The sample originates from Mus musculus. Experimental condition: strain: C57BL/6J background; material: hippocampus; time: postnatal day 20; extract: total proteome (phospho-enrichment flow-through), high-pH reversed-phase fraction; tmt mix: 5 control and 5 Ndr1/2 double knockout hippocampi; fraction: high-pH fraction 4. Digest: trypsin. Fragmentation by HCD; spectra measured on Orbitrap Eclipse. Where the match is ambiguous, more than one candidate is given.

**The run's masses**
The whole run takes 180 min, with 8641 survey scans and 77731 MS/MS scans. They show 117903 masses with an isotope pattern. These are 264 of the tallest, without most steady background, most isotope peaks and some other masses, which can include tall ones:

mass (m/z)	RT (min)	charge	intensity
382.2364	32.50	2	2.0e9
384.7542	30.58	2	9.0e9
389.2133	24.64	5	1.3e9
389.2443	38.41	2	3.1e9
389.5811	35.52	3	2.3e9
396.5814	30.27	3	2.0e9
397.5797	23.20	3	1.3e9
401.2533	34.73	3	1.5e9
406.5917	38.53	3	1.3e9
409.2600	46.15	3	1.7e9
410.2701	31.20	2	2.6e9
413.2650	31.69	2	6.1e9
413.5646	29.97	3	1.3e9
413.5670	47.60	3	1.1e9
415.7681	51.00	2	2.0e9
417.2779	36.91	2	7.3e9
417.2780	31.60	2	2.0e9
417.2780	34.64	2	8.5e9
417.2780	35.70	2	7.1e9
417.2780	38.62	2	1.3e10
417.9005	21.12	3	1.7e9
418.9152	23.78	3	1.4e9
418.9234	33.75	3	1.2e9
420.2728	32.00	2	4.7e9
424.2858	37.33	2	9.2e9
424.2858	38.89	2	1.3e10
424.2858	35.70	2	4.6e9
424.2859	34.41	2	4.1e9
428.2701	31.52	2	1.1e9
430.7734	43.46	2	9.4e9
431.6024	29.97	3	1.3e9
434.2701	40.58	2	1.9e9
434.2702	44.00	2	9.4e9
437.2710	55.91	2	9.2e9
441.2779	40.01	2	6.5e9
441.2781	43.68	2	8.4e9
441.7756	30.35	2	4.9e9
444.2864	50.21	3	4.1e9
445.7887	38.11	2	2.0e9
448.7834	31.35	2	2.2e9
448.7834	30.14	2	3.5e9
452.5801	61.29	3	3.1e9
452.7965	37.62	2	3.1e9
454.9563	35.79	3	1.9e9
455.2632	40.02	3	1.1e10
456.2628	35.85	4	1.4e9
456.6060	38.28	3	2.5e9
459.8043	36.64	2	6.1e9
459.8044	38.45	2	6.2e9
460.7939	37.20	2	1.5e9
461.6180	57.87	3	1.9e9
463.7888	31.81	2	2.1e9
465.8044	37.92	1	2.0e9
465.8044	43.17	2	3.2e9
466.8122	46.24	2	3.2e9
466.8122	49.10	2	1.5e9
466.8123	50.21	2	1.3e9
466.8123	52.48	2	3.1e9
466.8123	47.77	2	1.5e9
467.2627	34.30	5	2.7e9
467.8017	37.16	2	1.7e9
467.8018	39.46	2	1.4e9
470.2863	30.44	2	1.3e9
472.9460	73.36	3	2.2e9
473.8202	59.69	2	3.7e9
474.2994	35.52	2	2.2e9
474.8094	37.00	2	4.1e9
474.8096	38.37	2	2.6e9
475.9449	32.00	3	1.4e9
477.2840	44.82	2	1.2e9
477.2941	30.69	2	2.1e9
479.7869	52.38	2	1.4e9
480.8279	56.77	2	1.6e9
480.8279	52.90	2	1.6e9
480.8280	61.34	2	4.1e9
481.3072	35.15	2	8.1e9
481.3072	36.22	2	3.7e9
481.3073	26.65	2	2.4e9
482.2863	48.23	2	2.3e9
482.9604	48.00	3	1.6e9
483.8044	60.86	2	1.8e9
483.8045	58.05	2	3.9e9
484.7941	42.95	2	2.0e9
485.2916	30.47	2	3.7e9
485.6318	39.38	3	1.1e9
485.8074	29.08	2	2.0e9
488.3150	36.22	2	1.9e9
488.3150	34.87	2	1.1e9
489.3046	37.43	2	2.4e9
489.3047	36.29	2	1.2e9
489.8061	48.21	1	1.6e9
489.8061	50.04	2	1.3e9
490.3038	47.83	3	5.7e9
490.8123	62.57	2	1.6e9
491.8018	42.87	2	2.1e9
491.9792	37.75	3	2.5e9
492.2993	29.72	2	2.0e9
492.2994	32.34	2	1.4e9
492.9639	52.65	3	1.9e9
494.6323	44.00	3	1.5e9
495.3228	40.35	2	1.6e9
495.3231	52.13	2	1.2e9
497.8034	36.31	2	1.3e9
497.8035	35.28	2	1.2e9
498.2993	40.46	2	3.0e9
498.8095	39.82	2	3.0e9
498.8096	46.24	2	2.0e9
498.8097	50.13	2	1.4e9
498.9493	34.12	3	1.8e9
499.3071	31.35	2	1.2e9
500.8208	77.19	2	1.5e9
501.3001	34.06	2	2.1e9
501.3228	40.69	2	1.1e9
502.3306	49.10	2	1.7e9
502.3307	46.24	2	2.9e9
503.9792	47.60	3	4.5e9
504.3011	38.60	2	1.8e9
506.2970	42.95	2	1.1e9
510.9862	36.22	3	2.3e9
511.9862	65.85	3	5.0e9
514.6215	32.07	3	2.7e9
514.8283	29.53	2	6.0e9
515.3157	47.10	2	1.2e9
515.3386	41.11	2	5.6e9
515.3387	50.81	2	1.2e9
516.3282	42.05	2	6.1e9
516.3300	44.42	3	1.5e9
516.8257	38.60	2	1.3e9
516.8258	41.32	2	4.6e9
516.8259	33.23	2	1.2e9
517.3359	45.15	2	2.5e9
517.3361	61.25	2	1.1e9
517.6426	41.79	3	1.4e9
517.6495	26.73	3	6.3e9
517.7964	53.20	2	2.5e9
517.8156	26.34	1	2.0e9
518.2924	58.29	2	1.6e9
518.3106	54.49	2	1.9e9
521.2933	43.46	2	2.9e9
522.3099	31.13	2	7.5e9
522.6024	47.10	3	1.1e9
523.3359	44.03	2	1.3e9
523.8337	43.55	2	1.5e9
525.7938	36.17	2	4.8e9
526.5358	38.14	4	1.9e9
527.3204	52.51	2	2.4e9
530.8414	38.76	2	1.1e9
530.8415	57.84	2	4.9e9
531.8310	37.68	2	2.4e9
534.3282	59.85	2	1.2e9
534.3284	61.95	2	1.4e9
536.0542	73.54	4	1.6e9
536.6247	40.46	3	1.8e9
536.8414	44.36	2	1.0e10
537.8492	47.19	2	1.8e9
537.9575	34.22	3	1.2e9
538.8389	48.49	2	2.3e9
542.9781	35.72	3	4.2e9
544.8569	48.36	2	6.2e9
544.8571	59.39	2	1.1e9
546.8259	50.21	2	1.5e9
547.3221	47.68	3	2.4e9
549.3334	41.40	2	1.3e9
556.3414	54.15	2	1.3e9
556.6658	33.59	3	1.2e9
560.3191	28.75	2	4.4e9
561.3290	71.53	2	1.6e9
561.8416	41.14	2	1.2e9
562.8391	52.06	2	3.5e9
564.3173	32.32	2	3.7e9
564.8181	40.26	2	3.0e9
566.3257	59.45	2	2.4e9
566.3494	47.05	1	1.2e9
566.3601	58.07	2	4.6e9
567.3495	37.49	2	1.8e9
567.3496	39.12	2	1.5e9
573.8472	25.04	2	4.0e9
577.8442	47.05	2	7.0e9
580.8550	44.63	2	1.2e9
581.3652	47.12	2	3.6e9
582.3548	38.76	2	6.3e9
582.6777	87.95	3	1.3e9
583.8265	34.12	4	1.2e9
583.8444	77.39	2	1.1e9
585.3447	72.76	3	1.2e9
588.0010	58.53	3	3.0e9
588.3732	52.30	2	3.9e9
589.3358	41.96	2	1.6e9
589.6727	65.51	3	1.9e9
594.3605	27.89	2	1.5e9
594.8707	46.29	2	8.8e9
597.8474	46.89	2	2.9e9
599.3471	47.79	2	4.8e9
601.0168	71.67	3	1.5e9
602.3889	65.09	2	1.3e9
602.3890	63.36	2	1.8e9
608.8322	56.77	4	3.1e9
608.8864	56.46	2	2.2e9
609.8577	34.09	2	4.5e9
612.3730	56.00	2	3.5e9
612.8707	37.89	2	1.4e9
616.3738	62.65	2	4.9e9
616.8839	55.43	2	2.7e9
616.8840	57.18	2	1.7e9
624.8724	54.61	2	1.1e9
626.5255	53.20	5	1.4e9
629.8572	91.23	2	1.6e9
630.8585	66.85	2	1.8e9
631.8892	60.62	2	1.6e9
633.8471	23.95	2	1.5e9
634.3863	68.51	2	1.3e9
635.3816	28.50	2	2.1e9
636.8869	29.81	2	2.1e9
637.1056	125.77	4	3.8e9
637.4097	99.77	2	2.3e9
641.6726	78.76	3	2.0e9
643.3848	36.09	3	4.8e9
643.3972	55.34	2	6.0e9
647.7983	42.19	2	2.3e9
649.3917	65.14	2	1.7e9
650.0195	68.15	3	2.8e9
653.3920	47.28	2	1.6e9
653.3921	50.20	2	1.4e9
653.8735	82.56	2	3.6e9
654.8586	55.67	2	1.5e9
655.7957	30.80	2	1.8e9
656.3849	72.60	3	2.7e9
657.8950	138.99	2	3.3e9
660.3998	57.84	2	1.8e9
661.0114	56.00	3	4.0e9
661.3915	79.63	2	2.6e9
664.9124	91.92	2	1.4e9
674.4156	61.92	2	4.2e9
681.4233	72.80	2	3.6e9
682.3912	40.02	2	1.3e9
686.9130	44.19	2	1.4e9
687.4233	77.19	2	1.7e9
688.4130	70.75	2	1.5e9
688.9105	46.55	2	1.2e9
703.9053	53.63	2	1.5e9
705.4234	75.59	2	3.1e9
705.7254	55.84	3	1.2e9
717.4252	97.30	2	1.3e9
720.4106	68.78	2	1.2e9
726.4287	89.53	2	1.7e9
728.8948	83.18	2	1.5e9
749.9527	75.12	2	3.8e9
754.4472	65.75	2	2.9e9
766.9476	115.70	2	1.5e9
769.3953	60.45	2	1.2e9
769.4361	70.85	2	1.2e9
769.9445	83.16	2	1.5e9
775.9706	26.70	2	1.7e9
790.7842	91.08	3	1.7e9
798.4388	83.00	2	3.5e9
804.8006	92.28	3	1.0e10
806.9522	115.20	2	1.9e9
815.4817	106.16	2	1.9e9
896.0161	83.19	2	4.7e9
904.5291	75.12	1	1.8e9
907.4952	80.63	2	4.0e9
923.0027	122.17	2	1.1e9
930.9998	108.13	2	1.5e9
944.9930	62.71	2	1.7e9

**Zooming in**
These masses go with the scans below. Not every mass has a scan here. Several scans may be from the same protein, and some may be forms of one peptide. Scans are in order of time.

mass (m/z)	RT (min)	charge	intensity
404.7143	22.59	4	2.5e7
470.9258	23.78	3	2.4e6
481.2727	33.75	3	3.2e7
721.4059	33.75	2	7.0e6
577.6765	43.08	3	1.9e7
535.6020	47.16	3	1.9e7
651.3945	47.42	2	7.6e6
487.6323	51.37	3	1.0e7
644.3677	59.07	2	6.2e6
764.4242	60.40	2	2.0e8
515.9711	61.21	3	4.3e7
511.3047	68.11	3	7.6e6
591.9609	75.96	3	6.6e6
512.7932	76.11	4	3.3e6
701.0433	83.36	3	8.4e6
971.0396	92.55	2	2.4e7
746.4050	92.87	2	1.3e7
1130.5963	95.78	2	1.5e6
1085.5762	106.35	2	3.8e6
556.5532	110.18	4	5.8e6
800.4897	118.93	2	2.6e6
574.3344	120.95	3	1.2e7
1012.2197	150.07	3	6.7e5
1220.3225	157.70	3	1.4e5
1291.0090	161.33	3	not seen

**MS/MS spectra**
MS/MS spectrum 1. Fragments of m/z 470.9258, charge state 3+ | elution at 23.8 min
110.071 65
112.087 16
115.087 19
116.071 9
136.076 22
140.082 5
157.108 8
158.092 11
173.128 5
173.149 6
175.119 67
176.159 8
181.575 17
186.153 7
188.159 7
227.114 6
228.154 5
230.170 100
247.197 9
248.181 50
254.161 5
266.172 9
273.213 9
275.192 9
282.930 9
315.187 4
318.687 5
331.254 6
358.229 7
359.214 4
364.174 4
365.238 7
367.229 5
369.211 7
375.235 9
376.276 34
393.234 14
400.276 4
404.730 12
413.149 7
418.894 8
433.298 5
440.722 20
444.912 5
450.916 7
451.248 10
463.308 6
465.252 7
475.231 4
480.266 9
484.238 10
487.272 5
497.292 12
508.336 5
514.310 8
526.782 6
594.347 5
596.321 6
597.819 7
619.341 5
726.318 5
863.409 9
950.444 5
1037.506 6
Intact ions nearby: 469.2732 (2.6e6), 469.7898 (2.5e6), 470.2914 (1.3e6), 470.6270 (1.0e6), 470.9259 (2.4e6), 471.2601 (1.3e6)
Likeliest peptide: (tmt)-YSREDSIRR [99%]
Protein: Pleckstrin and Sec7 domain containing 3 (Psd3, Q8C0E9)
Interpreted peaks: 112.087 -> immonium R-NH3; 136.076 -> immonium Y; 157.108 -> y(1)-H2O; 158.092 -> y(1)-NH3; 175.119 -> y(1); 230.170 -> intact tag; 266.172 -> y(4)++; 318.687 -> b(3)++; 365.238 -> a(1); 393.234 -> b(1); 440.722 -> b(5)++; 465.252 -> precursor-NH3+++; 475.231 -> b(6)-H2O++; 480.266 -> b(2); 484.238 -> b(6)++; 514.310 -> y(4)-NH3; 619.341 -> b(3)-NH3; 863.409 -> b(5)-NH3; 950.444 -> b(6)-NH3

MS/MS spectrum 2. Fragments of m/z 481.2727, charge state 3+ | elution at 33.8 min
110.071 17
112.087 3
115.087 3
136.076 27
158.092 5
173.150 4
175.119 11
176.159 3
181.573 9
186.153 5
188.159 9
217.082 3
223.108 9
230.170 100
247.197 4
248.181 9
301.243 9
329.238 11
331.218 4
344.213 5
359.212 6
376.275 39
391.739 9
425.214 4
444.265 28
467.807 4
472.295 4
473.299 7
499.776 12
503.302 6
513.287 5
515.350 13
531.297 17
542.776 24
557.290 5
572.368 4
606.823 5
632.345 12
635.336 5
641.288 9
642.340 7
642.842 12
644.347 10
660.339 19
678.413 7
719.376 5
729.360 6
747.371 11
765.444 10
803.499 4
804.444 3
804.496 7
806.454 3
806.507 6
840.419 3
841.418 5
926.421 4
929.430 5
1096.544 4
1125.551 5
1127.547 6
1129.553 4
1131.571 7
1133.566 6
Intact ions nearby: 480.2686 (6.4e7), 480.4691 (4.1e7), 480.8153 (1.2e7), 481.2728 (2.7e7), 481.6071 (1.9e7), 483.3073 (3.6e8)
Likeliest peptide: (tmt)-VDSESYRK(tmt) [99%]
Protein: Enolase-phosphatase E1 (Enoph1, Q8BGB7)
Interpreted peaks: 112.087 -> immonium R-NH3; 136.076 -> immonium Y; 230.170 -> intact tag; 301.243 -> a(1); 329.238 -> b(1); 376.275 -> y(1); 391.739 -> y(4)++; 444.265 -> b(2); 499.776 -> y(6)++; 503.302 -> a(3); 513.287 -> b(3)-H2O; 515.350 -> y(2)-NH3; 531.297 -> b(3); 557.290 -> y(7)++; 632.345 -> a(4); 660.339 -> b(4); 678.413 -> y(3)-NH3; 719.376 -> a(5); 729.360 -> b(5)-H2O; 747.371 -> b(5); 765.444 -> y(4)-NH3; 1096.544 -> y(7)-NH3

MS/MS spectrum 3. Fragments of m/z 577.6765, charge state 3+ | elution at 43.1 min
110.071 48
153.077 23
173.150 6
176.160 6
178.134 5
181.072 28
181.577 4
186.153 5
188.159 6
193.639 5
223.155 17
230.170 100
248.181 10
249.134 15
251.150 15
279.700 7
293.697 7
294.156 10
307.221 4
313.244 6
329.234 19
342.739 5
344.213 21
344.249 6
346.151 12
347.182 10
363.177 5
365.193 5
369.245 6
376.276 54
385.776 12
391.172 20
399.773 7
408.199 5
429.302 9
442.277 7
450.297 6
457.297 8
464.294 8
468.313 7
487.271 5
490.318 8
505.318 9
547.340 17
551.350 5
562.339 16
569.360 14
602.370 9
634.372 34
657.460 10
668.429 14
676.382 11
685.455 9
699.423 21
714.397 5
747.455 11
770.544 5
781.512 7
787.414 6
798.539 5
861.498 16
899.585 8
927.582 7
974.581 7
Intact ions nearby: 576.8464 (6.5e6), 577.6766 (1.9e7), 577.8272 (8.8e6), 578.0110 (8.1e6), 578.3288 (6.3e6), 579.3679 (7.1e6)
Likeliest peptide: (tmt)-RVTVLEQNGEK(tmt) [99%]
Protein: Charged multivesicular body protein 7 (Chmp7, Q8R1T1)
Interpreted peaks: 193.639 -> b(1)++; 230.170 -> intact tag; 293.697 -> b(3)++; 376.276 -> y(1); 399.773 -> b(5)++; 464.294 -> b(6)++; 468.313 -> b(2)-NH3; 505.318 -> y(2); 562.339 -> y(3); 569.360 -> b(3)-NH3; 657.460 -> a(4); 668.429 -> b(4)-NH3; 676.382 -> y(4); 685.455 -> b(4); 770.544 -> a(5); 781.512 -> b(5)-NH3; 787.414 -> y(5)-NH3; 798.539 -> b(5); 899.585 -> a(6); 927.582 -> b(6)

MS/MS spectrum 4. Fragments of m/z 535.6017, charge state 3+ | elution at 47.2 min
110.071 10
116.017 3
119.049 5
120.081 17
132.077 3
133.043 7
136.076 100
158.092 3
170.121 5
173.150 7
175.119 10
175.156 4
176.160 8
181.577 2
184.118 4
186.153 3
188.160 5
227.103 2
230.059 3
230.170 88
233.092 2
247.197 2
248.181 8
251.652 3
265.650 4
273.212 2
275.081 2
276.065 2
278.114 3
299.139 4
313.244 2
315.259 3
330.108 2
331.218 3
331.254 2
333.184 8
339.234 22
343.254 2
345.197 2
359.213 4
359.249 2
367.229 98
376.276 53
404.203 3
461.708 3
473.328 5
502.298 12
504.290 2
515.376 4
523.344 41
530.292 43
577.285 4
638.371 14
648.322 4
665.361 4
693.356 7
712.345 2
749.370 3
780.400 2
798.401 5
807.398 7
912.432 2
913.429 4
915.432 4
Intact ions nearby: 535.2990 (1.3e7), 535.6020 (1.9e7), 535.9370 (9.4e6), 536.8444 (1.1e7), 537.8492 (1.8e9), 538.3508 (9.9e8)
Likeliest peptide: (tmt)-HYYNC(cam)DFK(tmt) [99%]
Protein: Cell division cycle protein 16 homolog (Cdc16, Q8R349)
Interpreted peaks: 110.071 -> immonium H; 120.081 -> immonium F; 133.043 -> immonium C(cam); 136.076 -> immonium Y; 184.118 -> b(1)++; 230.170 -> intact tag; 265.650 -> b(2)++; 275.081 -> internal-NC(cam); 276.065 -> internal-C(cam)D; 278.114 -> internal-YN; 339.234 -> a(1); 359.249 -> y(1)-NH3; 367.229 -> b(1); 376.276 -> y(1); 404.203 -> b(4)++; 502.298 -> a(2); 523.344 -> y(2); 530.292 -> b(2); 638.371 -> y(3); 665.361 -> a(3); 693.356 -> b(3); 798.401 -> y(4); 807.398 -> b(4)

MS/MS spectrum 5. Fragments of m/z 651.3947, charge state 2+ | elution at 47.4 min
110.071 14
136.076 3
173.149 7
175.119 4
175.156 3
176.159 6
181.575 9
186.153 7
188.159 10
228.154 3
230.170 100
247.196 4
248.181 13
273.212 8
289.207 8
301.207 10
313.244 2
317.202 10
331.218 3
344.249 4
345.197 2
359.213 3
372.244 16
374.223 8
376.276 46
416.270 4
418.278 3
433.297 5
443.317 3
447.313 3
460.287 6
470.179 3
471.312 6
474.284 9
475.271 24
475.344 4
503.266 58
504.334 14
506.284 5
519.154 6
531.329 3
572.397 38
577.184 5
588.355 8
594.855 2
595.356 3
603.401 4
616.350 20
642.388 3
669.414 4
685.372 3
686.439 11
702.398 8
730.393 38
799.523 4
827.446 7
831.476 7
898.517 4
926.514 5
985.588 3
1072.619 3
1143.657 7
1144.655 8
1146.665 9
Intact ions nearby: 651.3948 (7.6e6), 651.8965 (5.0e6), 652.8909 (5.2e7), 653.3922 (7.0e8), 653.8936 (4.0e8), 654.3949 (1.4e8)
Likeliest peptide: (tmt)-SGEINPVK(tmt) [99%]
Protein: Splicing factor, arginine/serine-rich 19 (Scaf1, Q5U4C3) (or a close relative)
Interpreted peaks: 230.170 -> intact tag; 289.207 -> a(1); 317.202 -> b(1); 374.223 -> b(2); 376.276 -> y(1); 475.271 -> a(3); 475.344 -> y(2); 503.266 -> b(3); 572.397 -> y(3); 588.355 -> a(4); 616.350 -> b(4); 642.388 -> precursor-H2O++; 669.414 -> y(4)-NH3; 686.439 -> y(4); 702.398 -> a(5); 730.393 -> b(5); 799.523 -> y(5); 827.446 -> b(6); 898.517 -> a(7); 926.514 -> b(7); 985.588 -> y(7)

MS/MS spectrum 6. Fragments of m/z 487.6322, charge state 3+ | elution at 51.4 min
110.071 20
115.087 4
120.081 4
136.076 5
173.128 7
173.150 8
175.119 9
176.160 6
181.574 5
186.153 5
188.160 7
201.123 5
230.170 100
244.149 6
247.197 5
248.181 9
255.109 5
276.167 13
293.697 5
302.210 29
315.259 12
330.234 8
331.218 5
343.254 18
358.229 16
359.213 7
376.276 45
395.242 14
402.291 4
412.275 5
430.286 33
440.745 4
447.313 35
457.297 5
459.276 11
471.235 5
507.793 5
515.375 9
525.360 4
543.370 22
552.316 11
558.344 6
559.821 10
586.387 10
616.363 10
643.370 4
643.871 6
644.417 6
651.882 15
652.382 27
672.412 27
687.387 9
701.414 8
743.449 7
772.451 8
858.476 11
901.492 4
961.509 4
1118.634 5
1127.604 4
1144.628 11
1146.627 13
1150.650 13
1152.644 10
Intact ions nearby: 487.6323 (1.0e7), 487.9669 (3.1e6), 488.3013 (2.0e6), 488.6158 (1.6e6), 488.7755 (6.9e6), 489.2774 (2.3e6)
Likeliest peptide: (tmt)-LSLEADRAK(tmt) [99%]
Protein: FAS-associated factor 1 (Faf1, P54731)
Interpreted peaks: 173.128 -> internal-SL-CO; 201.123 -> internal-SL; 230.170 -> intact tag; 293.697 -> y(3)-NH3++; 302.210 -> y(3)++; 315.259 -> a(1); 343.254 -> b(1); 376.276 -> y(1); 395.242 -> y(5)++; 402.291 -> a(2); 412.275 -> b(2)-H2O; 430.286 -> b(2); 447.313 -> y(2); 507.793 -> b(7)++; 515.375 -> a(3); 525.360 -> b(3)-H2O; 543.370 -> b(3); 559.821 -> y(8)++; 586.387 -> y(3)-NH3; 644.417 -> a(4); 672.412 -> b(4); 701.414 -> y(4)-NH3; 743.449 -> b(5); 772.451 -> y(5)-NH3; 858.476 -> b(6); 901.492 -> y(6)-NH3; 1118.634 -> y(8)

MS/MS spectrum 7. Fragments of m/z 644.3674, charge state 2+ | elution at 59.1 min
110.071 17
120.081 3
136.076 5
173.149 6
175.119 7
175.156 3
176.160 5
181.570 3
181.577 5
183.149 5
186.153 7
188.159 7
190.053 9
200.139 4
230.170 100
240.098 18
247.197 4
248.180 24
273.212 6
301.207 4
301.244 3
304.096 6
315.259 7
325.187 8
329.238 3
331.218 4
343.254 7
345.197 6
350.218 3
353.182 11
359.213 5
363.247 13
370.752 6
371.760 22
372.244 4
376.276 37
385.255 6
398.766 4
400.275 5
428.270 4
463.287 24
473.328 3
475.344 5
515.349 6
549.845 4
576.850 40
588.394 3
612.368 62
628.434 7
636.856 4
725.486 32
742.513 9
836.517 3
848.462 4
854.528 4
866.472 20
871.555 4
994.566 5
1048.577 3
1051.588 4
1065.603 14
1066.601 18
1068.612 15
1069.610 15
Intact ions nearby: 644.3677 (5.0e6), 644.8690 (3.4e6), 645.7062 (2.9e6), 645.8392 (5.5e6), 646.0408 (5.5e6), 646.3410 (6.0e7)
Likeliest peptide: (ac)-M(ox)NLEPLRK(tmt) [99%]
Protein: Cell division cycle protein 16 homolog (Cdc16, Q8R349)
Interpreted peaks: 190.053 -> b(1); 230.170 -> intact tag; 240.098 -> b(2)-CH4SO; 304.096 -> b(2); 353.182 -> b(3)-CH4SO; 363.247 -> y(4)-NH3++; 371.760 -> y(4)++; 376.276 -> y(1); 515.349 -> y(2)-NH3; 549.845 -> y(7)++; 612.368 -> precursor-CH4SO++; 628.434 -> y(3)-NH3; 725.486 -> y(4)-NH3; 742.513 -> y(4); 848.462 -> b(7)-CH4SO; 854.528 -> y(5)-NH3; 871.555 -> y(5)

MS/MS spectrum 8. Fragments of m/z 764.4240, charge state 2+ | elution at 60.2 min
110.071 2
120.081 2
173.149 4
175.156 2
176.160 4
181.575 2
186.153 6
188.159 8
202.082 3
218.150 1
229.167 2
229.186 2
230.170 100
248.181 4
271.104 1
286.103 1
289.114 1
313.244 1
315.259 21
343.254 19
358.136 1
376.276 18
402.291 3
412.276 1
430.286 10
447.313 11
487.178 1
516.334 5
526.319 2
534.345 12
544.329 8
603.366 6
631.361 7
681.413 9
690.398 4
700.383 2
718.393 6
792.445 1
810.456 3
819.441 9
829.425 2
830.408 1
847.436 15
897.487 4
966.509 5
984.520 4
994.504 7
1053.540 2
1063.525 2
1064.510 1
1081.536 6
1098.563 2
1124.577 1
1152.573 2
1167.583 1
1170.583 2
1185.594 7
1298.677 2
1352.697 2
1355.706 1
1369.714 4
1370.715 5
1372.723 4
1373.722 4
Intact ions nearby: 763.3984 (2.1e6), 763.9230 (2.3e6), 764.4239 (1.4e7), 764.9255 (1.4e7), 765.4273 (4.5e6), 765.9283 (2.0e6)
Likeliest peptide: (tmt)-ISNSSEFSAK(tmt) [99%]
Protein: Pleckstrin and Sec7 domain containing 3 (Psd3, Q8C0E9)
Interpreted peaks: 120.081 -> immonium F; 202.082 -> internal-SN; 230.170 -> intact tag; 271.104 -> internal-SNS-H2O; 289.114 -> internal-SNS; 315.259 -> a(1); 343.254 -> b(1); 376.276 -> y(1); 402.291 -> a(2); 412.276 -> b(2)-H2O; 430.286 -> b(2); 447.313 -> y(2); 516.334 -> a(3); 526.319 -> b(3)-H2O; 534.345 -> y(3); 544.329 -> b(3); 603.366 -> a(4); 631.361 -> b(4); 681.413 -> y(4); 690.398 -> a(5); 700.383 -> b(5)-H2O; 718.393 -> b(5); 792.445 -> y(5)-H2O; 810.456 -> y(5); 819.441 -> a(6); 829.425 -> b(6)-H2O; 830.408 -> b(6)-NH3; 847.436 -> b(6); 897.487 -> y(6); 966.509 -> y(7)-H2O; 984.520 -> y(7); 994.504 -> b(7); 1053.540 -> a(8); 1063.525 -> b(8)-H2O; 1064.510 -> b(8)-NH3; 1081.536 -> b(8); 1098.563 -> y(8); 1124.577 -> a(9); 1152.573 -> b(9); 1167.583 -> y(9)-H2O; 1185.594 -> y(9)

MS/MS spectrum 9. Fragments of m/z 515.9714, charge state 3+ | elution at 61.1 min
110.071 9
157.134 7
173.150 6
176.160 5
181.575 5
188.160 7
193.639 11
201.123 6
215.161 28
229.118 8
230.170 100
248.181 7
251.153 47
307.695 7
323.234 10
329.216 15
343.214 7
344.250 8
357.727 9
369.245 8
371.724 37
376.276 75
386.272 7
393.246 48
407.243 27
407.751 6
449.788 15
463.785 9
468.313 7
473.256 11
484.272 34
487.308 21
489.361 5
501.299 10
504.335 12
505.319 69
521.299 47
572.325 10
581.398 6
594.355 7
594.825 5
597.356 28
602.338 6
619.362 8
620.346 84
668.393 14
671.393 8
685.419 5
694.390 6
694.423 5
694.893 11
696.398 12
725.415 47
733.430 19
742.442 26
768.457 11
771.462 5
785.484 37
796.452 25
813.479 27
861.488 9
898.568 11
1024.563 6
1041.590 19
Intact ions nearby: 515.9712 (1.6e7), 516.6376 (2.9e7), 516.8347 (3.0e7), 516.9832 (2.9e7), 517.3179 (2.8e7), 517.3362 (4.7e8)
Likeliest peptide: (tmt)-RDLAGALDEK(tmt) [99%]
Protein: ADP-ribosylation factor-like protein 8A (Arl8a, Q8VEH3)
Interpreted peaks: 193.639 -> b(1)++; 201.123 -> internal-DL-CO; 229.118 -> internal-DL; 230.170 -> intact tag; 251.153 -> b(2)++; 307.695 -> b(3)++; 343.214 -> b(4)++; 371.724 -> b(5)++; 376.276 -> y(1); 386.272 -> b(1); 407.243 -> b(6)++; 463.785 -> b(7)++; 484.272 -> b(2)-NH3; 487.308 -> y(2)-H2O; 501.299 -> b(2); 505.319 -> y(2); 521.299 -> b(8)++; 597.356 -> b(3)-NH3; 602.338 -> y(3)-H2O; 620.346 -> y(3); 668.393 -> b(4)-NH3; 685.419 -> b(4); 725.415 -> b(5)-NH3; 733.430 -> y(4); 742.442 -> b(5); 785.484 -> a(6); 796.452 -> b(6)-NH3; 813.479 -> b(6); 861.488 -> y(6); 1024.563 -> b(8)-NH3; 1041.590 -> b(8)

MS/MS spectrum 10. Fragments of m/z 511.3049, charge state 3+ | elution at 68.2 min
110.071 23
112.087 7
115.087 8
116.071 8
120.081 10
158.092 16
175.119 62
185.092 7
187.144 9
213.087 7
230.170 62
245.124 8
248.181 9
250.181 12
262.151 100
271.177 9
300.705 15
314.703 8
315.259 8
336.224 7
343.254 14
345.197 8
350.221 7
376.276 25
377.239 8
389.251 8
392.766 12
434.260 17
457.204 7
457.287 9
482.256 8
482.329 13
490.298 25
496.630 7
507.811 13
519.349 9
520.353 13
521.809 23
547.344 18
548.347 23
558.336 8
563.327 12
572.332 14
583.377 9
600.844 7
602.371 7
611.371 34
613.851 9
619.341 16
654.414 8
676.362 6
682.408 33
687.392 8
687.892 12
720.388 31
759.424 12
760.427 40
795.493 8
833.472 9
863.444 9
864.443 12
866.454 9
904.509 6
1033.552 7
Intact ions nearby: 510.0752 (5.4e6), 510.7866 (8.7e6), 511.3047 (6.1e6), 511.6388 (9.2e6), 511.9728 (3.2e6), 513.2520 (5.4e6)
Likeliest peptide: (tmt)-LREALTETTLR [99%]
Protein: Protein phosphatase 1 regulatory subunit 12C (Ppp1r12c, Q3UMT1)
Interpreted peaks: 112.087 -> immonium R-NH3; 158.092 -> y(1)-NH3; 175.119 -> y(1); 230.170 -> intact tag; 250.181 -> b(2)++; 271.177 -> y(2)-NH3; 314.703 -> b(3)++; 315.259 -> a(1); 343.254 -> b(1); 350.221 -> b(4)++; 389.251 -> y(3); 457.287 -> b(6)++; 482.329 -> b(2)-NH3; 490.298 -> y(4); 521.809 -> b(7)++; 563.327 -> b(8)-H2O++; 572.332 -> b(8)++; 611.371 -> b(3)-NH3; 613.851 -> b(9)-H2O++; 619.341 -> y(5); 682.408 -> b(4)-NH3; 720.388 -> y(6); 795.493 -> b(5)-NH3; 833.472 -> y(7); 904.509 -> y(8); 1033.552 -> y(9)

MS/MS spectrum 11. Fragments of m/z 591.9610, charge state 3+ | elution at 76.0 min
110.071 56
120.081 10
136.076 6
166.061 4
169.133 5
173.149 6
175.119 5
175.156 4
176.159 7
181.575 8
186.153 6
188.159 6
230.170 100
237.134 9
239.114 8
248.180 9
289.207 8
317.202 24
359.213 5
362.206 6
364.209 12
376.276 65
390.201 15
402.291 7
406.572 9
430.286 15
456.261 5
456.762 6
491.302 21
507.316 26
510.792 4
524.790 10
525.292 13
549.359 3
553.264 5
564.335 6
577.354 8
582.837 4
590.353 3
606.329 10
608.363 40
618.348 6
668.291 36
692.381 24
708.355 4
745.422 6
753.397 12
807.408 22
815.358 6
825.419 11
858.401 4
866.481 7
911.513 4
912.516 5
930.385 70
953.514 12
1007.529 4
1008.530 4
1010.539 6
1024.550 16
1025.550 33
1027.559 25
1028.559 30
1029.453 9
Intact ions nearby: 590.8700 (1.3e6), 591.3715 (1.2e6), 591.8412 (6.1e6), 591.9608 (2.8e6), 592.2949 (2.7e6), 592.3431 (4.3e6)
Likeliest peptide: (tmt)-C(cam)YDFDVHTMK(tmt) [99%]
Protein: Cell division cycle protein 16 homolog (Cdc16, Q8R349)
Interpreted peaks: 110.071 -> immonium H; 120.081 -> immonium F; 136.076 -> immonium Y; 230.170 -> intact tag; 362.206 -> a(1); 364.209 -> y(4)-H2O++; 376.276 -> y(1); 390.201 -> b(1); 507.316 -> y(2); 553.264 -> b(2); 590.353 -> y(3)-H2O; 608.363 -> y(3); 668.291 -> b(3); 745.422 -> y(4); 815.358 -> b(4); 930.385 -> b(5); 1029.453 -> b(6)

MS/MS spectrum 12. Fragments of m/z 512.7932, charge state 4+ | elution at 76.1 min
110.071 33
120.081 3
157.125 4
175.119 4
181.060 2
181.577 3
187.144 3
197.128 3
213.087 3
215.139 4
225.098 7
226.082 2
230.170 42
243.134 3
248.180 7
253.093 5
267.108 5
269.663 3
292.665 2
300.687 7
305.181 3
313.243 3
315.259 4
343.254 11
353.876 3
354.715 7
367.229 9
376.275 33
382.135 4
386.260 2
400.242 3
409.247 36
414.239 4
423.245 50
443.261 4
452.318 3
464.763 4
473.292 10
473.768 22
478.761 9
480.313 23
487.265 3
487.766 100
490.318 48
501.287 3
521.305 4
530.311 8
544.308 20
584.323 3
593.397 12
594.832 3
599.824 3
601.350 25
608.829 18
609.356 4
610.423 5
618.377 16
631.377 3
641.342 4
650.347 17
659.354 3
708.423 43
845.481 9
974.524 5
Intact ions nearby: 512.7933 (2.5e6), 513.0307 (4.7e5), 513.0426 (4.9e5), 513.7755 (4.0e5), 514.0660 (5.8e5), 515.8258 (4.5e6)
Likeliest peptide: (tmt)-LHIDHEIETLQNK(tmt) [99%]
Protein: Extracellular sulfatase Sulf-2 (Sulf2, Q8CFG0)
Interpreted peaks: 110.071 -> immonium H; 187.144 -> internal-TL-CO; 197.128 -> internal-TL-H2O; 215.139 -> internal-TL; 225.098 -> internal-DH-CO; 230.170 -> intact tag; 243.134 -> internal-EI; 253.093 -> internal-DH; 267.108 -> internal-HE; 315.259 -> a(1); 343.254 -> b(1); 354.715 -> b(4)++; 376.275 -> y(1); 382.135 -> internal-DHE; 414.239 -> b(5)-H2O++; 423.245 -> b(5)++; 452.318 -> a(2); 473.292 -> y(2)-NH3; 478.761 -> b(6)-H2O++; 480.313 -> b(2); 487.766 -> b(6)++; 490.318 -> y(2); 544.308 -> b(7)++; 593.397 -> b(3); 599.824 -> b(8)-H2O++; 601.350 -> y(3)-NH3; 608.829 -> b(8)++; 618.377 -> y(3); 650.347 -> b(9)-H2O++; 659.354 -> b(9)++; 708.423 -> b(4); 845.481 -> b(5); 974.524 -> b(6)

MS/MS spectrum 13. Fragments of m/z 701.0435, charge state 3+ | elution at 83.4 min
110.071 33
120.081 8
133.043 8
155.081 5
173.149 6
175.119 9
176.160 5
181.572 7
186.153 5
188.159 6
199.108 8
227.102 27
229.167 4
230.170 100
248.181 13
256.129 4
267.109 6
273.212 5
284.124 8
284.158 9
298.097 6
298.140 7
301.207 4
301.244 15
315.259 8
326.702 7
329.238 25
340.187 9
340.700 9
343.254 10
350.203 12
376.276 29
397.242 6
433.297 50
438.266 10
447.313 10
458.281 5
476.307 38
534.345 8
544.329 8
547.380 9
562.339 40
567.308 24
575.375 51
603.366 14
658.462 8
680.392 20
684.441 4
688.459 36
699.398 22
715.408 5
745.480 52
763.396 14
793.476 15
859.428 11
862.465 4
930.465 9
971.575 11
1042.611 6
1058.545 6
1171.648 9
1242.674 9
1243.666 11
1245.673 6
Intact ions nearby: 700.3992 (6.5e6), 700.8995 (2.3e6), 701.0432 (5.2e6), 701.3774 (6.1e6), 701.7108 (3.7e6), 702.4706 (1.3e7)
Likeliest peptide: (tmt)-VFVLGPEAEAC(cam)HEGK(tmt) [99%]
Protein: Splicing factor, arginine/serine-rich 19 (Scaf1, Q5U4C3)
Interpreted peaks: 110.071 -> immonium H; 120.081 -> immonium F; 133.043 -> immonium C(cam); 155.081 -> internal-GP; 199.108 -> internal-PE-CO; 227.102 -> internal-PE; 230.170 -> intact tag; 267.109 -> internal-HE; 284.124 -> internal-GPE; 298.097 -> internal-C(cam)H; 298.140 -> internal-PEA; 301.244 -> a(1); 329.238 -> b(1); 350.203 -> y(4)++; 376.276 -> y(1); 433.297 -> y(2); 476.307 -> b(2); 544.329 -> y(3)-H2O; 547.380 -> a(3); 562.339 -> y(3); 575.375 -> b(3); 688.459 -> b(4); 699.398 -> y(4); 745.480 -> b(5); 859.428 -> y(5); 930.465 -> y(6); 971.575 -> b(7); 1042.611 -> b(8); 1171.648 -> b(9)

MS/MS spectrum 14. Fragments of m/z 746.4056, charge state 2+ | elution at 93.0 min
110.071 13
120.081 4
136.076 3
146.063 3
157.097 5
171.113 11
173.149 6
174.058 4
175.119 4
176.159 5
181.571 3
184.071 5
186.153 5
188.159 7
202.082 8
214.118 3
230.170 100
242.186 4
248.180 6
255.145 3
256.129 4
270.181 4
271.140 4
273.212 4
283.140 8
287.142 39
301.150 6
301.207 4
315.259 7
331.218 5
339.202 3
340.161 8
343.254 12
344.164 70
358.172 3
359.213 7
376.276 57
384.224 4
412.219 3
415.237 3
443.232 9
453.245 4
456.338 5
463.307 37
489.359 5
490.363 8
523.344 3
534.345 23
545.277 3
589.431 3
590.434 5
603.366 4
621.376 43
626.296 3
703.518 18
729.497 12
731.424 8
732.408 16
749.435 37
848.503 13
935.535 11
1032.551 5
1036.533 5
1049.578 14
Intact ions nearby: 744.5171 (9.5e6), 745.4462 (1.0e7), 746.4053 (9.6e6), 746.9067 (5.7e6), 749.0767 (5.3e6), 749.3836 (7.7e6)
Likeliest peptide: (ac)-MIGVNSVQSASK(tmt) [99%]
Protein: Pleckstrin and Sec7 domain containing 3 (Psd3, Q8C0E9)
Interpreted peaks: 146.063 -> a(1); 157.097 -> internal-GV; 171.113 -> internal-IG; 174.058 -> b(1); 184.071 -> internal-NS-H2O; 202.082 -> internal-NS; 214.118 -> internal-VN; 230.170 -> intact tag; 270.181 -> internal-IGV; 271.140 -> internal-GVN; 283.140 -> internal-VNS-H2O; 287.142 -> b(2); 301.150 -> internal-VNS; 344.164 -> b(3); 358.172 -> internal-GVNS; 376.276 -> y(1); 384.224 -> internal-IGVN; 415.237 -> a(4); 443.232 -> b(4); 463.307 -> y(2); 534.345 -> y(3); 603.366 -> y(4)-H2O; 621.376 -> y(4); 626.296 -> b(6)-H2O; 731.424 -> y(5)-H2O; 732.408 -> y(5)-NH3; 749.435 -> y(5); 848.503 -> y(6); 935.535 -> y(7); 1032.551 -> y(8)-NH3; 1049.578 -> y(8)

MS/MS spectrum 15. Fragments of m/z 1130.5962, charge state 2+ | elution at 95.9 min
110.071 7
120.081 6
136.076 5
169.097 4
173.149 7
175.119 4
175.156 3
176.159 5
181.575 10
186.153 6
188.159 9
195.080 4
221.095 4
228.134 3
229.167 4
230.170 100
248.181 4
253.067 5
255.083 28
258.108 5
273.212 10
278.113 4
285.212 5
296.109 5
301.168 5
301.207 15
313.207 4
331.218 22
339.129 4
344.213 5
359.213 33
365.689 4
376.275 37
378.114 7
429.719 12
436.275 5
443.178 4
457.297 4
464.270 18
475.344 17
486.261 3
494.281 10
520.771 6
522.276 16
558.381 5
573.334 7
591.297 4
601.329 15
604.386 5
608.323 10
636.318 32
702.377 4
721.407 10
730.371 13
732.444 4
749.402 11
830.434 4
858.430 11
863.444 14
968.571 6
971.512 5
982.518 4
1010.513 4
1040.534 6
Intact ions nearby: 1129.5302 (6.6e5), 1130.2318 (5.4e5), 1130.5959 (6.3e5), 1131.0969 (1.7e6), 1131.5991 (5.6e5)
Likeliest peptide: (tmt)-EYNLNFSGSSTVQEVK(tmt) [99%]
Protein: FAS-associated factor 1 (Faf1, P54731)
Interpreted peaks: 120.081 -> immonium F; 136.076 -> immonium Y; 230.170 -> intact tag; 331.218 -> a(1); 359.213 -> b(1); 376.275 -> y(1); 475.344 -> y(2); 494.281 -> a(2); 522.276 -> b(2); 604.386 -> y(3); 608.323 -> a(3); 636.318 -> b(3); 721.407 -> a(4); 732.444 -> y(4); 749.402 -> b(4); 863.444 -> b(5); 982.518 -> a(6); 1010.513 -> b(6)

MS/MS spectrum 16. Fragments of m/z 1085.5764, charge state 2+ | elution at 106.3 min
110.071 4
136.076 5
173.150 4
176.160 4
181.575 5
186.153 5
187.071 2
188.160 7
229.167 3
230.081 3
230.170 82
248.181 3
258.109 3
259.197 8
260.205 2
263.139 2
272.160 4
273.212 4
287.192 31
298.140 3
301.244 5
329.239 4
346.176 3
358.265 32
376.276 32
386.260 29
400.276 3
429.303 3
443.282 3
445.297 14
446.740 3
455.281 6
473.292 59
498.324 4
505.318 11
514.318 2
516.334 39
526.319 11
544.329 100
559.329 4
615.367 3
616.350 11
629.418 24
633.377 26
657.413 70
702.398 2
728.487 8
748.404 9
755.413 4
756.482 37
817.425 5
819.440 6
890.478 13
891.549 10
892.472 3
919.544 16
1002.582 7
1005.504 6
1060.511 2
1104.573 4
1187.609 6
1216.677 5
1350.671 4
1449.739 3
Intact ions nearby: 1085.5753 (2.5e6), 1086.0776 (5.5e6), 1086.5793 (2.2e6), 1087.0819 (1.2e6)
Likeliest peptide: (tmt)-GVSAIVYM(ox)VDAADQEK(tmt) [99%]
Protein: ADP-ribosylation factor-like protein 8A (Arl8a, Q8VEH3)
Interpreted peaks: 136.076 -> immonium Y; 187.071 -> internal-DA; 230.170 -> intact tag; 258.109 -> internal-QE; 259.197 -> a(1); 263.139 -> internal-VY; 272.160 -> internal-SAI; 287.192 -> b(1); 358.265 -> a(2); 376.276 -> y(1); 386.260 -> b(2); 445.297 -> a(3); 455.281 -> b(3)-H2O; 473.292 -> b(3); 505.318 -> y(2); 516.334 -> a(4); 526.319 -> b(4)-H2O; 544.329 -> b(4); 615.367 -> y(3)-H2O; 616.350 -> y(3)-NH3; 629.418 -> a(5); 633.377 -> y(3); 657.413 -> b(5); 728.487 -> a(6); 748.404 -> y(4); 756.482 -> b(6); 819.440 -> y(5); 890.478 -> y(6); 891.549 -> a(7); 919.544 -> b(7); 1002.582 -> b(8)-CH4SO; 1005.504 -> y(7); 1104.573 -> y(8); 1187.609 -> y(9)-CH4SO; 1216.677 -> b(10)-CH4SO; 1350.671 -> y(10)-CH4SO; 1449.739 -> y(11)-CH4SO

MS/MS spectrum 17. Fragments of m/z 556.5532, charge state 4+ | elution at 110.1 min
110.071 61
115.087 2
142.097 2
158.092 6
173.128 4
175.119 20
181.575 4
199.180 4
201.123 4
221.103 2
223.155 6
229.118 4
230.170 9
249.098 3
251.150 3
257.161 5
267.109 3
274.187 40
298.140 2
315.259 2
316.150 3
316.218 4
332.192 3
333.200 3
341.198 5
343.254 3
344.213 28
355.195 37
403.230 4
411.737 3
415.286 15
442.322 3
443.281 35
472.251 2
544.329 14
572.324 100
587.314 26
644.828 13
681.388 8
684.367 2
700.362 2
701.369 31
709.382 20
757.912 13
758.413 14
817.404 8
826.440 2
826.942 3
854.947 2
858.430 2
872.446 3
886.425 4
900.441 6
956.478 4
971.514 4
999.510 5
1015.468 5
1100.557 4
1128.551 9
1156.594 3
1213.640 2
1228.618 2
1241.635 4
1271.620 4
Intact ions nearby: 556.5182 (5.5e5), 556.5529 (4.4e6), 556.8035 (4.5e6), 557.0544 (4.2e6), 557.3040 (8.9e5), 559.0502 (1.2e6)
Likeliest peptide: (tmt)-NVEHIIDSLRDEGIEVR [99%]
Protein: NAD kinase 2, mitochondrial (Nadk2, Q8C5H8)
Interpreted peaks: 110.071 -> immonium H; 158.092 -> y(1)-NH3; 173.128 -> internal-SL-CO; 175.119 -> y(1); 201.123 -> internal-SL; 223.155 -> internal-HI-CO; 229.118 -> internal-VE; 230.170 -> intact tag; 249.098 -> internal-EH-H2O; 251.150 -> internal-HI; 257.161 -> y(2)-NH3; 267.109 -> internal-EH; 274.187 -> y(2); 298.140 -> internal-IDS-H2O; 316.150 -> internal-IDS; 316.218 -> a(1); 344.213 -> b(1); 355.195 -> b(4)++; 403.230 -> y(3); 411.737 -> b(5)++; 415.286 -> a(2); 443.281 -> b(2); 472.251 -> internal-DSLR; 544.329 -> a(3); 572.324 -> b(3); 587.314 -> y(10)++; 644.828 -> y(11)++; 681.388 -> a(4); 684.367 -> y(6)-H2O; 701.369 -> y(12)++; 709.382 -> b(4); 757.912 -> y(13)++; 758.413 -> y(13)++ 13C; 817.404 -> y(7); 826.440 -> y(14)++; 826.942 -> y(14)++ 13C; 956.478 -> y(8)-NH3; 1156.594 -> y(10)-NH3; 1271.620 -> y(11)-NH3

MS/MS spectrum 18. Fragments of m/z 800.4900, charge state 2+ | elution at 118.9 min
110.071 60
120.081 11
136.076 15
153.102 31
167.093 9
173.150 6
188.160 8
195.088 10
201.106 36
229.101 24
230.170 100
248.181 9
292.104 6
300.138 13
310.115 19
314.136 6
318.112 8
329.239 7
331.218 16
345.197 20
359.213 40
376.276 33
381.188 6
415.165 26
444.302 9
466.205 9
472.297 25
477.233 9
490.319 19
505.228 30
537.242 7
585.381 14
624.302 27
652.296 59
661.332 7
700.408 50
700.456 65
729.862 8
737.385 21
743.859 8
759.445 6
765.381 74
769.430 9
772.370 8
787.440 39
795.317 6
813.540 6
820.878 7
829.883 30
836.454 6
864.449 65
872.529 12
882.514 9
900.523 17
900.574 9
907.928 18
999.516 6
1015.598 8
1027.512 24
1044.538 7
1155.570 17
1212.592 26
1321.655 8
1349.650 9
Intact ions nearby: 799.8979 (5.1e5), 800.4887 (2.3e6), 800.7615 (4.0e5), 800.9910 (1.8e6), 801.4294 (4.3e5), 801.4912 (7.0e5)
Likeliest peptide: (tmt)-ELLDSLPLNK(tmt) [99%]
Protein: Cell division cycle protein 16 homolog (Cdc16, Q8R349)
Interpreted peaks: 230.170 -> intact tag; 331.218 -> a(1); 359.213 -> b(1); 376.276 -> y(1); 444.302 -> a(2); 472.297 -> b(2); 490.319 -> y(2); 585.381 -> b(3); 700.408 -> b(4); 700.456 -> y(4); 759.445 -> a(5); 769.430 -> b(5)-H2O; 787.440 -> b(5); 813.540 -> y(5); 872.529 -> a(6); 882.514 -> b(6)-H2O; 900.523 -> b(6); 900.574 -> y(6); 1015.598 -> y(7)

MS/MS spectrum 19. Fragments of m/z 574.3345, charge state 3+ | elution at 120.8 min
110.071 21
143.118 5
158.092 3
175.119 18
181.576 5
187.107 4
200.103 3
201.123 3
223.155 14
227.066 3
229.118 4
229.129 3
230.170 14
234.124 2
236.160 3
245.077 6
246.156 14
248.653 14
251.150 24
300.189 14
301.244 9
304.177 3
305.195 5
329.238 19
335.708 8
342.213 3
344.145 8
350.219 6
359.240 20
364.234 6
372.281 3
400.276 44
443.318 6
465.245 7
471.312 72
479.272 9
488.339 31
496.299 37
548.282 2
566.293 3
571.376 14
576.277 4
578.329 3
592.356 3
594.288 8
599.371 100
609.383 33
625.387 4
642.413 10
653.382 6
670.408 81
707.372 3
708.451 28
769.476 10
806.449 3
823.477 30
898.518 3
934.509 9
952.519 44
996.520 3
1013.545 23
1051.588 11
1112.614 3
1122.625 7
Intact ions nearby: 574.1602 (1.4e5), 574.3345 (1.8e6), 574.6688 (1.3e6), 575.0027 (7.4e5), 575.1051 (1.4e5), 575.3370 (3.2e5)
Likeliest peptide: (tmt)-VAAQAVEDVLHIAR [99%]
Protein: NAD kinase 2, mitochondrial (Nadk2, Q8C5H8)
Interpreted peaks: 110.071 -> immonium H; 158.092 -> y(1)-NH3; 175.119 -> y(1); 200.103 -> internal-AQ; 201.123 -> internal-VE-CO; 223.155 -> internal-LH-CO; 227.066 -> internal-ED-H2O; 229.118 -> internal-VE; 229.129 -> y(2)-NH3; 230.170 -> intact tag; 245.077 -> internal-ED; 246.156 -> y(2); 248.653 -> y(4)++; 251.150 -> internal-LH; 301.244 -> a(1); 305.195 -> y(5)++; 329.238 -> b(1); 342.213 -> y(3)-NH3; 344.145 -> internal-VED; 350.219 -> internal-VLH; 359.240 -> y(3); 364.234 -> internal-LHI; 372.281 -> a(2); 400.276 -> b(2); 443.318 -> a(3); 465.245 -> internal-DVLH; 471.312 -> b(3); 479.272 -> y(4)-NH3; 496.299 -> y(4); 571.376 -> a(4); 592.356 -> y(5)-NH3; 599.371 -> b(4); 609.383 -> y(5); 642.413 -> a(5); 653.382 -> b(5)-NH3; 670.408 -> b(5); 708.451 -> y(6); 769.476 -> b(6); 806.449 -> y(7)-NH3; 823.477 -> y(7); 898.518 -> b(7); 934.509 -> y(8)-H2O; 952.519 -> y(8); 996.520 -> b(8)-NH3; 1013.545 -> b(8); 1051.588 -> y(9); 1112.614 -> b(9); 1122.625 -> y(10)

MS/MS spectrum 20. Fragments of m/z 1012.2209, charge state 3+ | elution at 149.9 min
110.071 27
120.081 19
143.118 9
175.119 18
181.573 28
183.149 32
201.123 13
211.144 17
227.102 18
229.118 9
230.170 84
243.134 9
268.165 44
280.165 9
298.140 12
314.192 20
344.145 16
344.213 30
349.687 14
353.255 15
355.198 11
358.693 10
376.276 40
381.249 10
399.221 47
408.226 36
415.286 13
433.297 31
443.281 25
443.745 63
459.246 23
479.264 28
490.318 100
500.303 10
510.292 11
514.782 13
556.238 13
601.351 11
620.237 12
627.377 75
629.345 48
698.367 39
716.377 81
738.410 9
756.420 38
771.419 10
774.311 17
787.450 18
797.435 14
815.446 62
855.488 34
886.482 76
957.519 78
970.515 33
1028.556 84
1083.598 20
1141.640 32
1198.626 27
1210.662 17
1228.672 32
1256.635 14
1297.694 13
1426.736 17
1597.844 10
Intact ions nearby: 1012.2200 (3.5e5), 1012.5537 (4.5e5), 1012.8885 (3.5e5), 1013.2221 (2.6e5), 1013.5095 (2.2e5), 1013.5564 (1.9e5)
Likeliest peptide: (tmt)-NVGESVAAALSPLGIEVDIDVEHGGK(tmt) [99%]
Protein: Sequestosome-1 (Sqstm1, Q64337)
Interpreted peaks: 110.071 -> immonium H; 183.149 -> internal-PL-CO; 201.123 -> internal-LS; 211.144 -> internal-PL; 229.118 -> internal-EV; 230.170 -> intact tag; 243.134 -> internal-IE; 268.165 -> internal-PLG; 314.192 -> y(4)++; 344.145 -> internal-EVD; 344.213 -> b(1); 355.198 -> internal-SPLG; 376.276 -> y(1); 381.249 -> internal-PLGI; 399.221 -> internal-GIEV; 415.286 -> a(2); 433.297 -> y(2); 443.281 -> b(2); 490.318 -> y(3); 500.303 -> b(3); 510.292 -> internal-PLGIE; 601.351 -> a(4); 627.377 -> y(4); 629.345 -> b(4); 698.367 -> b(5)-H2O; 716.377 -> b(5); 738.410 -> y(5)-H2O; 756.420 -> y(5); 787.450 -> a(6); 797.435 -> b(6)-H2O; 815.446 -> b(6); 855.488 -> y(6); 886.482 -> b(7); 957.519 -> b(8); 970.515 -> y(7); 1028.556 -> b(9); 1083.598 -> y(8); 1141.640 -> b(10); 1198.626 -> y(9); 1210.662 -> b(11)-H2O; 1228.672 -> b(11); 1297.694 -> y(10); 1426.736 -> y(11)

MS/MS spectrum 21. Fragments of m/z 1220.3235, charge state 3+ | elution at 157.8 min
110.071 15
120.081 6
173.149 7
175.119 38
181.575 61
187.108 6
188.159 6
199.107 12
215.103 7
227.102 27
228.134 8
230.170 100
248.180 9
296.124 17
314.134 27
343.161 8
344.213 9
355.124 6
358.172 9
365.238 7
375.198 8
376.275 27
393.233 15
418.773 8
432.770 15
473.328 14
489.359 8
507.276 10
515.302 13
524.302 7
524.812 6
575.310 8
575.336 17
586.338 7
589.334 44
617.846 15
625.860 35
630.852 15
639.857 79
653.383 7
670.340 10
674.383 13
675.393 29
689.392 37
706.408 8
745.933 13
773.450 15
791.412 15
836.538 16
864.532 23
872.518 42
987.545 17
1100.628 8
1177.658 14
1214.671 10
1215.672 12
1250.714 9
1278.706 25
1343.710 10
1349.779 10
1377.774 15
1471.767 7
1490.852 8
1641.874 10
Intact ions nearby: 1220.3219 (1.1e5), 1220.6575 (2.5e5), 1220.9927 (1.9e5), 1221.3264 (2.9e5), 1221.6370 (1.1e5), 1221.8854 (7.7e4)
Likeliest peptide: (tmt)-YNK(tmt)PSETVIPESVDGLQENLDVVVSLAER [99%]
Protein: Cell division cycle protein 16 homolog (Cdc16, Q8R349)
Interpreted peaks: 175.119 -> y(1); 187.108 -> internal-SV; 199.107 -> internal-PE-CO; 215.103 -> internal-VD; 227.102 -> internal-PE; 228.134 -> internal-NL; 230.170 -> intact tag; 296.124 -> internal-PSE-H2O; 314.134 -> internal-PSE; 343.161 -> internal-NLD; 358.172 -> y(3)-NH3; 365.238 -> a(1); 375.198 -> y(3); 393.233 -> b(1); 432.770 -> b(3)++; 507.276 -> b(2); 524.812 -> b(5)++; 575.310 -> y(5); 589.334 -> b(6)++; 630.852 -> b(7)-H2O++; 639.857 -> b(7)++; 674.383 -> y(6); 689.392 -> b(8)++; 745.933 -> b(9)++; 773.450 -> y(7); 836.538 -> a(3); 864.532 -> b(3); 872.518 -> y(8); 987.545 -> y(9); 1100.628 -> y(10); 1177.658 -> b(6); 1214.671 -> y(11); 1215.672 -> y(11) 13C; 1250.714 -> a(7); 1278.706 -> b(7); 1343.710 -> y(12); 1349.779 -> a(8); 1377.774 -> b(8); 1471.767 -> y(13); 1490.852 -> b(9); 1641.874 -> y(15)

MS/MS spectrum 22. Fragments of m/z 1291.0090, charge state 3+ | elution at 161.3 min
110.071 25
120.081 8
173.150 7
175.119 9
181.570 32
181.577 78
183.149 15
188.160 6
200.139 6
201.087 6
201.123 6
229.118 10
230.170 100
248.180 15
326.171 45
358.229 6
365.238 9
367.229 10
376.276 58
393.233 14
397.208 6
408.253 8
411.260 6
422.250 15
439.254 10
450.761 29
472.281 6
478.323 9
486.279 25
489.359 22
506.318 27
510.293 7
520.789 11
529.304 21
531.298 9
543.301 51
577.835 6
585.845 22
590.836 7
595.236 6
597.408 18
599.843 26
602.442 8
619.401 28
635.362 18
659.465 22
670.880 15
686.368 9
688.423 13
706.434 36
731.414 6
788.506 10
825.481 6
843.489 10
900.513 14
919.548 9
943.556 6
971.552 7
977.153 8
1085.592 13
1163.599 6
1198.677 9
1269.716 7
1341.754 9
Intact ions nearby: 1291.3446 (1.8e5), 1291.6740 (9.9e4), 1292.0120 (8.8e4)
Likeliest peptide: (tmt)-YLLSHGANIAAVNSDGDLPLDLAESDAMEGLLK(tmt) [99%]
Protein: Protein phosphatase 1 regulatory subunit 12C (Ppp1r12c, Q3UMT1)
Interpreted peaks: 110.071 -> immonium H; 201.087 -> internal-AE; 201.123 -> internal-LS; 229.118 -> internal-DL; 230.170 -> intact tag; 326.171 -> internal-DLP; 365.238 -> a(1); 376.276 -> y(1); 393.233 -> b(1); 422.250 -> b(5)++; 439.254 -> internal-DLPL; 450.761 -> b(6)++; 478.323 -> a(2); 486.279 -> b(7)++; 489.359 -> y(2); 506.318 -> b(2); 510.293 -> internal-PLDLA; 543.301 -> b(8)++; 590.836 -> b(9)-H2O++; 599.843 -> b(9)++; 602.442 -> y(3); 619.401 -> b(3); 635.362 -> b(10)++; 659.465 -> y(4); 670.880 -> b(11)++; 688.423 -> b(4)-H2O; 706.434 -> b(4); 788.506 -> y(5); 825.481 -> b(5)-H2O; 843.489 -> b(5); 900.513 -> b(6); 919.548 -> y(6); 943.556 -> a(7); 971.552 -> b(7); 1085.592 -> b(8); 1198.677 -> b(9); 1269.716 -> b(10)

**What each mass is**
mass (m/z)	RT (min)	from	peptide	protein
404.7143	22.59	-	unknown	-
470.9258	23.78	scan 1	(tmt)-YSREDSIRR	Psd3
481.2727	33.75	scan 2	(tmt)-VDSESYRK(tmt)	Enoph1
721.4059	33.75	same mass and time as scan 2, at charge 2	(tmt)-VDSESYRK(tmt)	Enoph1
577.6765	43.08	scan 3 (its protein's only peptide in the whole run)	(tmt)-RVTVLEQNGEK(tmt)	Chmp7 (rests on one peptide)
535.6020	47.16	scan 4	(tmt)-HYYNC(cam)DFK(tmt)	Cdc16
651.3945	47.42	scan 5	(tmt)-SGEINPVK(tmt)	Scaf1 (or a close relative)
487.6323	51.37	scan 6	(tmt)-LSLEADRAK(tmt)	Faf1
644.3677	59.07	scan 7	(ac)-M(ox)NLEPLRK(tmt)	Cdc16
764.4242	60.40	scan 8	(tmt)-ISNSSEFSAK(tmt)	Psd3
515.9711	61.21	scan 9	(tmt)-RDLAGALDEK(tmt)	Arl8a
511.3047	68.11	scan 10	(tmt)-LREALTETTLR	Ppp1r12c
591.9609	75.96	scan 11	(tmt)-C(cam)YDFDVHTMK(tmt)	Cdc16
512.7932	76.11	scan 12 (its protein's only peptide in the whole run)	(tmt)-LHIDHEIETLQNK(tmt)	Sulf2 (rests on one peptide)
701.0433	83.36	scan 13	(tmt)-VFVLGPEAEAC(cam)HEGK(tmt)	Scaf1
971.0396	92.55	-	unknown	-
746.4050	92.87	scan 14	(ac)-MIGVNSVQSASK(tmt)	Psd3
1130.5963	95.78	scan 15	(tmt)-EYNLNFSGSSTVQEVK(tmt)	Faf1
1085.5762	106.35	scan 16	(tmt)-GVSAIVYM(ox)VDAADQEK(tmt)	Arl8a
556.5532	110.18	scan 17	(tmt)-NVEHIIDSLRDEGIEVR	Nadk2
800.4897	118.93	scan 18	(tmt)-ELLDSLPLNK(tmt)	Cdc16
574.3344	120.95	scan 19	(tmt)-VAAQAVEDVLHIAR	Nadk2
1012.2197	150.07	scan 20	(tmt)-NVGESVAAALSPLGIEVDIDVEHGGK(tmt)	Sqstm1
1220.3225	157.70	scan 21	(tmt)-YNK(tmt)PSETVIPESVDGLQENLDVVVSLAER	Cdc16
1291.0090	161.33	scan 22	(tmt)-YLLSHGANIAAVNSDGDLPLDLAESDAMEGLLK(tmt)	Ppp1r12c

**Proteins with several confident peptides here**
- Scans 1, 8 and 14: 3 peptides of Pleckstrin and Sec7 domain containing 3 (Psd3, Q8C0E9). These scans cover residues 1-12, 23-31 and 41-50 of its 390 residues.
- Scans 4, 7, 11, 18 and 21: 5 peptides of Cell division cycle protein 16 homolog (Cdc16, Q8R349). These scans cover residues 1-8, 183-192, 212-248 and 544-553 of its 620 residues.
- Scans 5 and 13: 2 peptides of Splicing factor, arginine/serine-rich 19 (Scaf1, Q5U4C3). These scans cover residues 345-359 and 1199-1206 of its 1256 residues. 1 of the peptides could also come from a close relative.
- Scans 6 and 15: 2 peptides of FAS-associated factor 1 (Faf1, P54731). These scans cover residues 205-220 and 516-524 of its 649 residues.
- Scans 9 and 16: 2 peptides of ADP-ribosylation factor-like protein 8A (Arl8a, Q8VEH3). These scans cover residues 88-103 and 132-141 of its 186 residues.
- Scans 10 and 22: 2 peptides of Protein phosphatase 1 regulatory subunit 12C (Ppp1r12c, Q3UMT1). These scans cover residues 156-188 and 697-707 of its 782 residues.
- Scans 17 and 19: 2 peptides of NAD kinase 2, mitochondrial (Nadk2, Q8C5H8). These scans cover residues 109-125 and 336-349 of its 452 residues.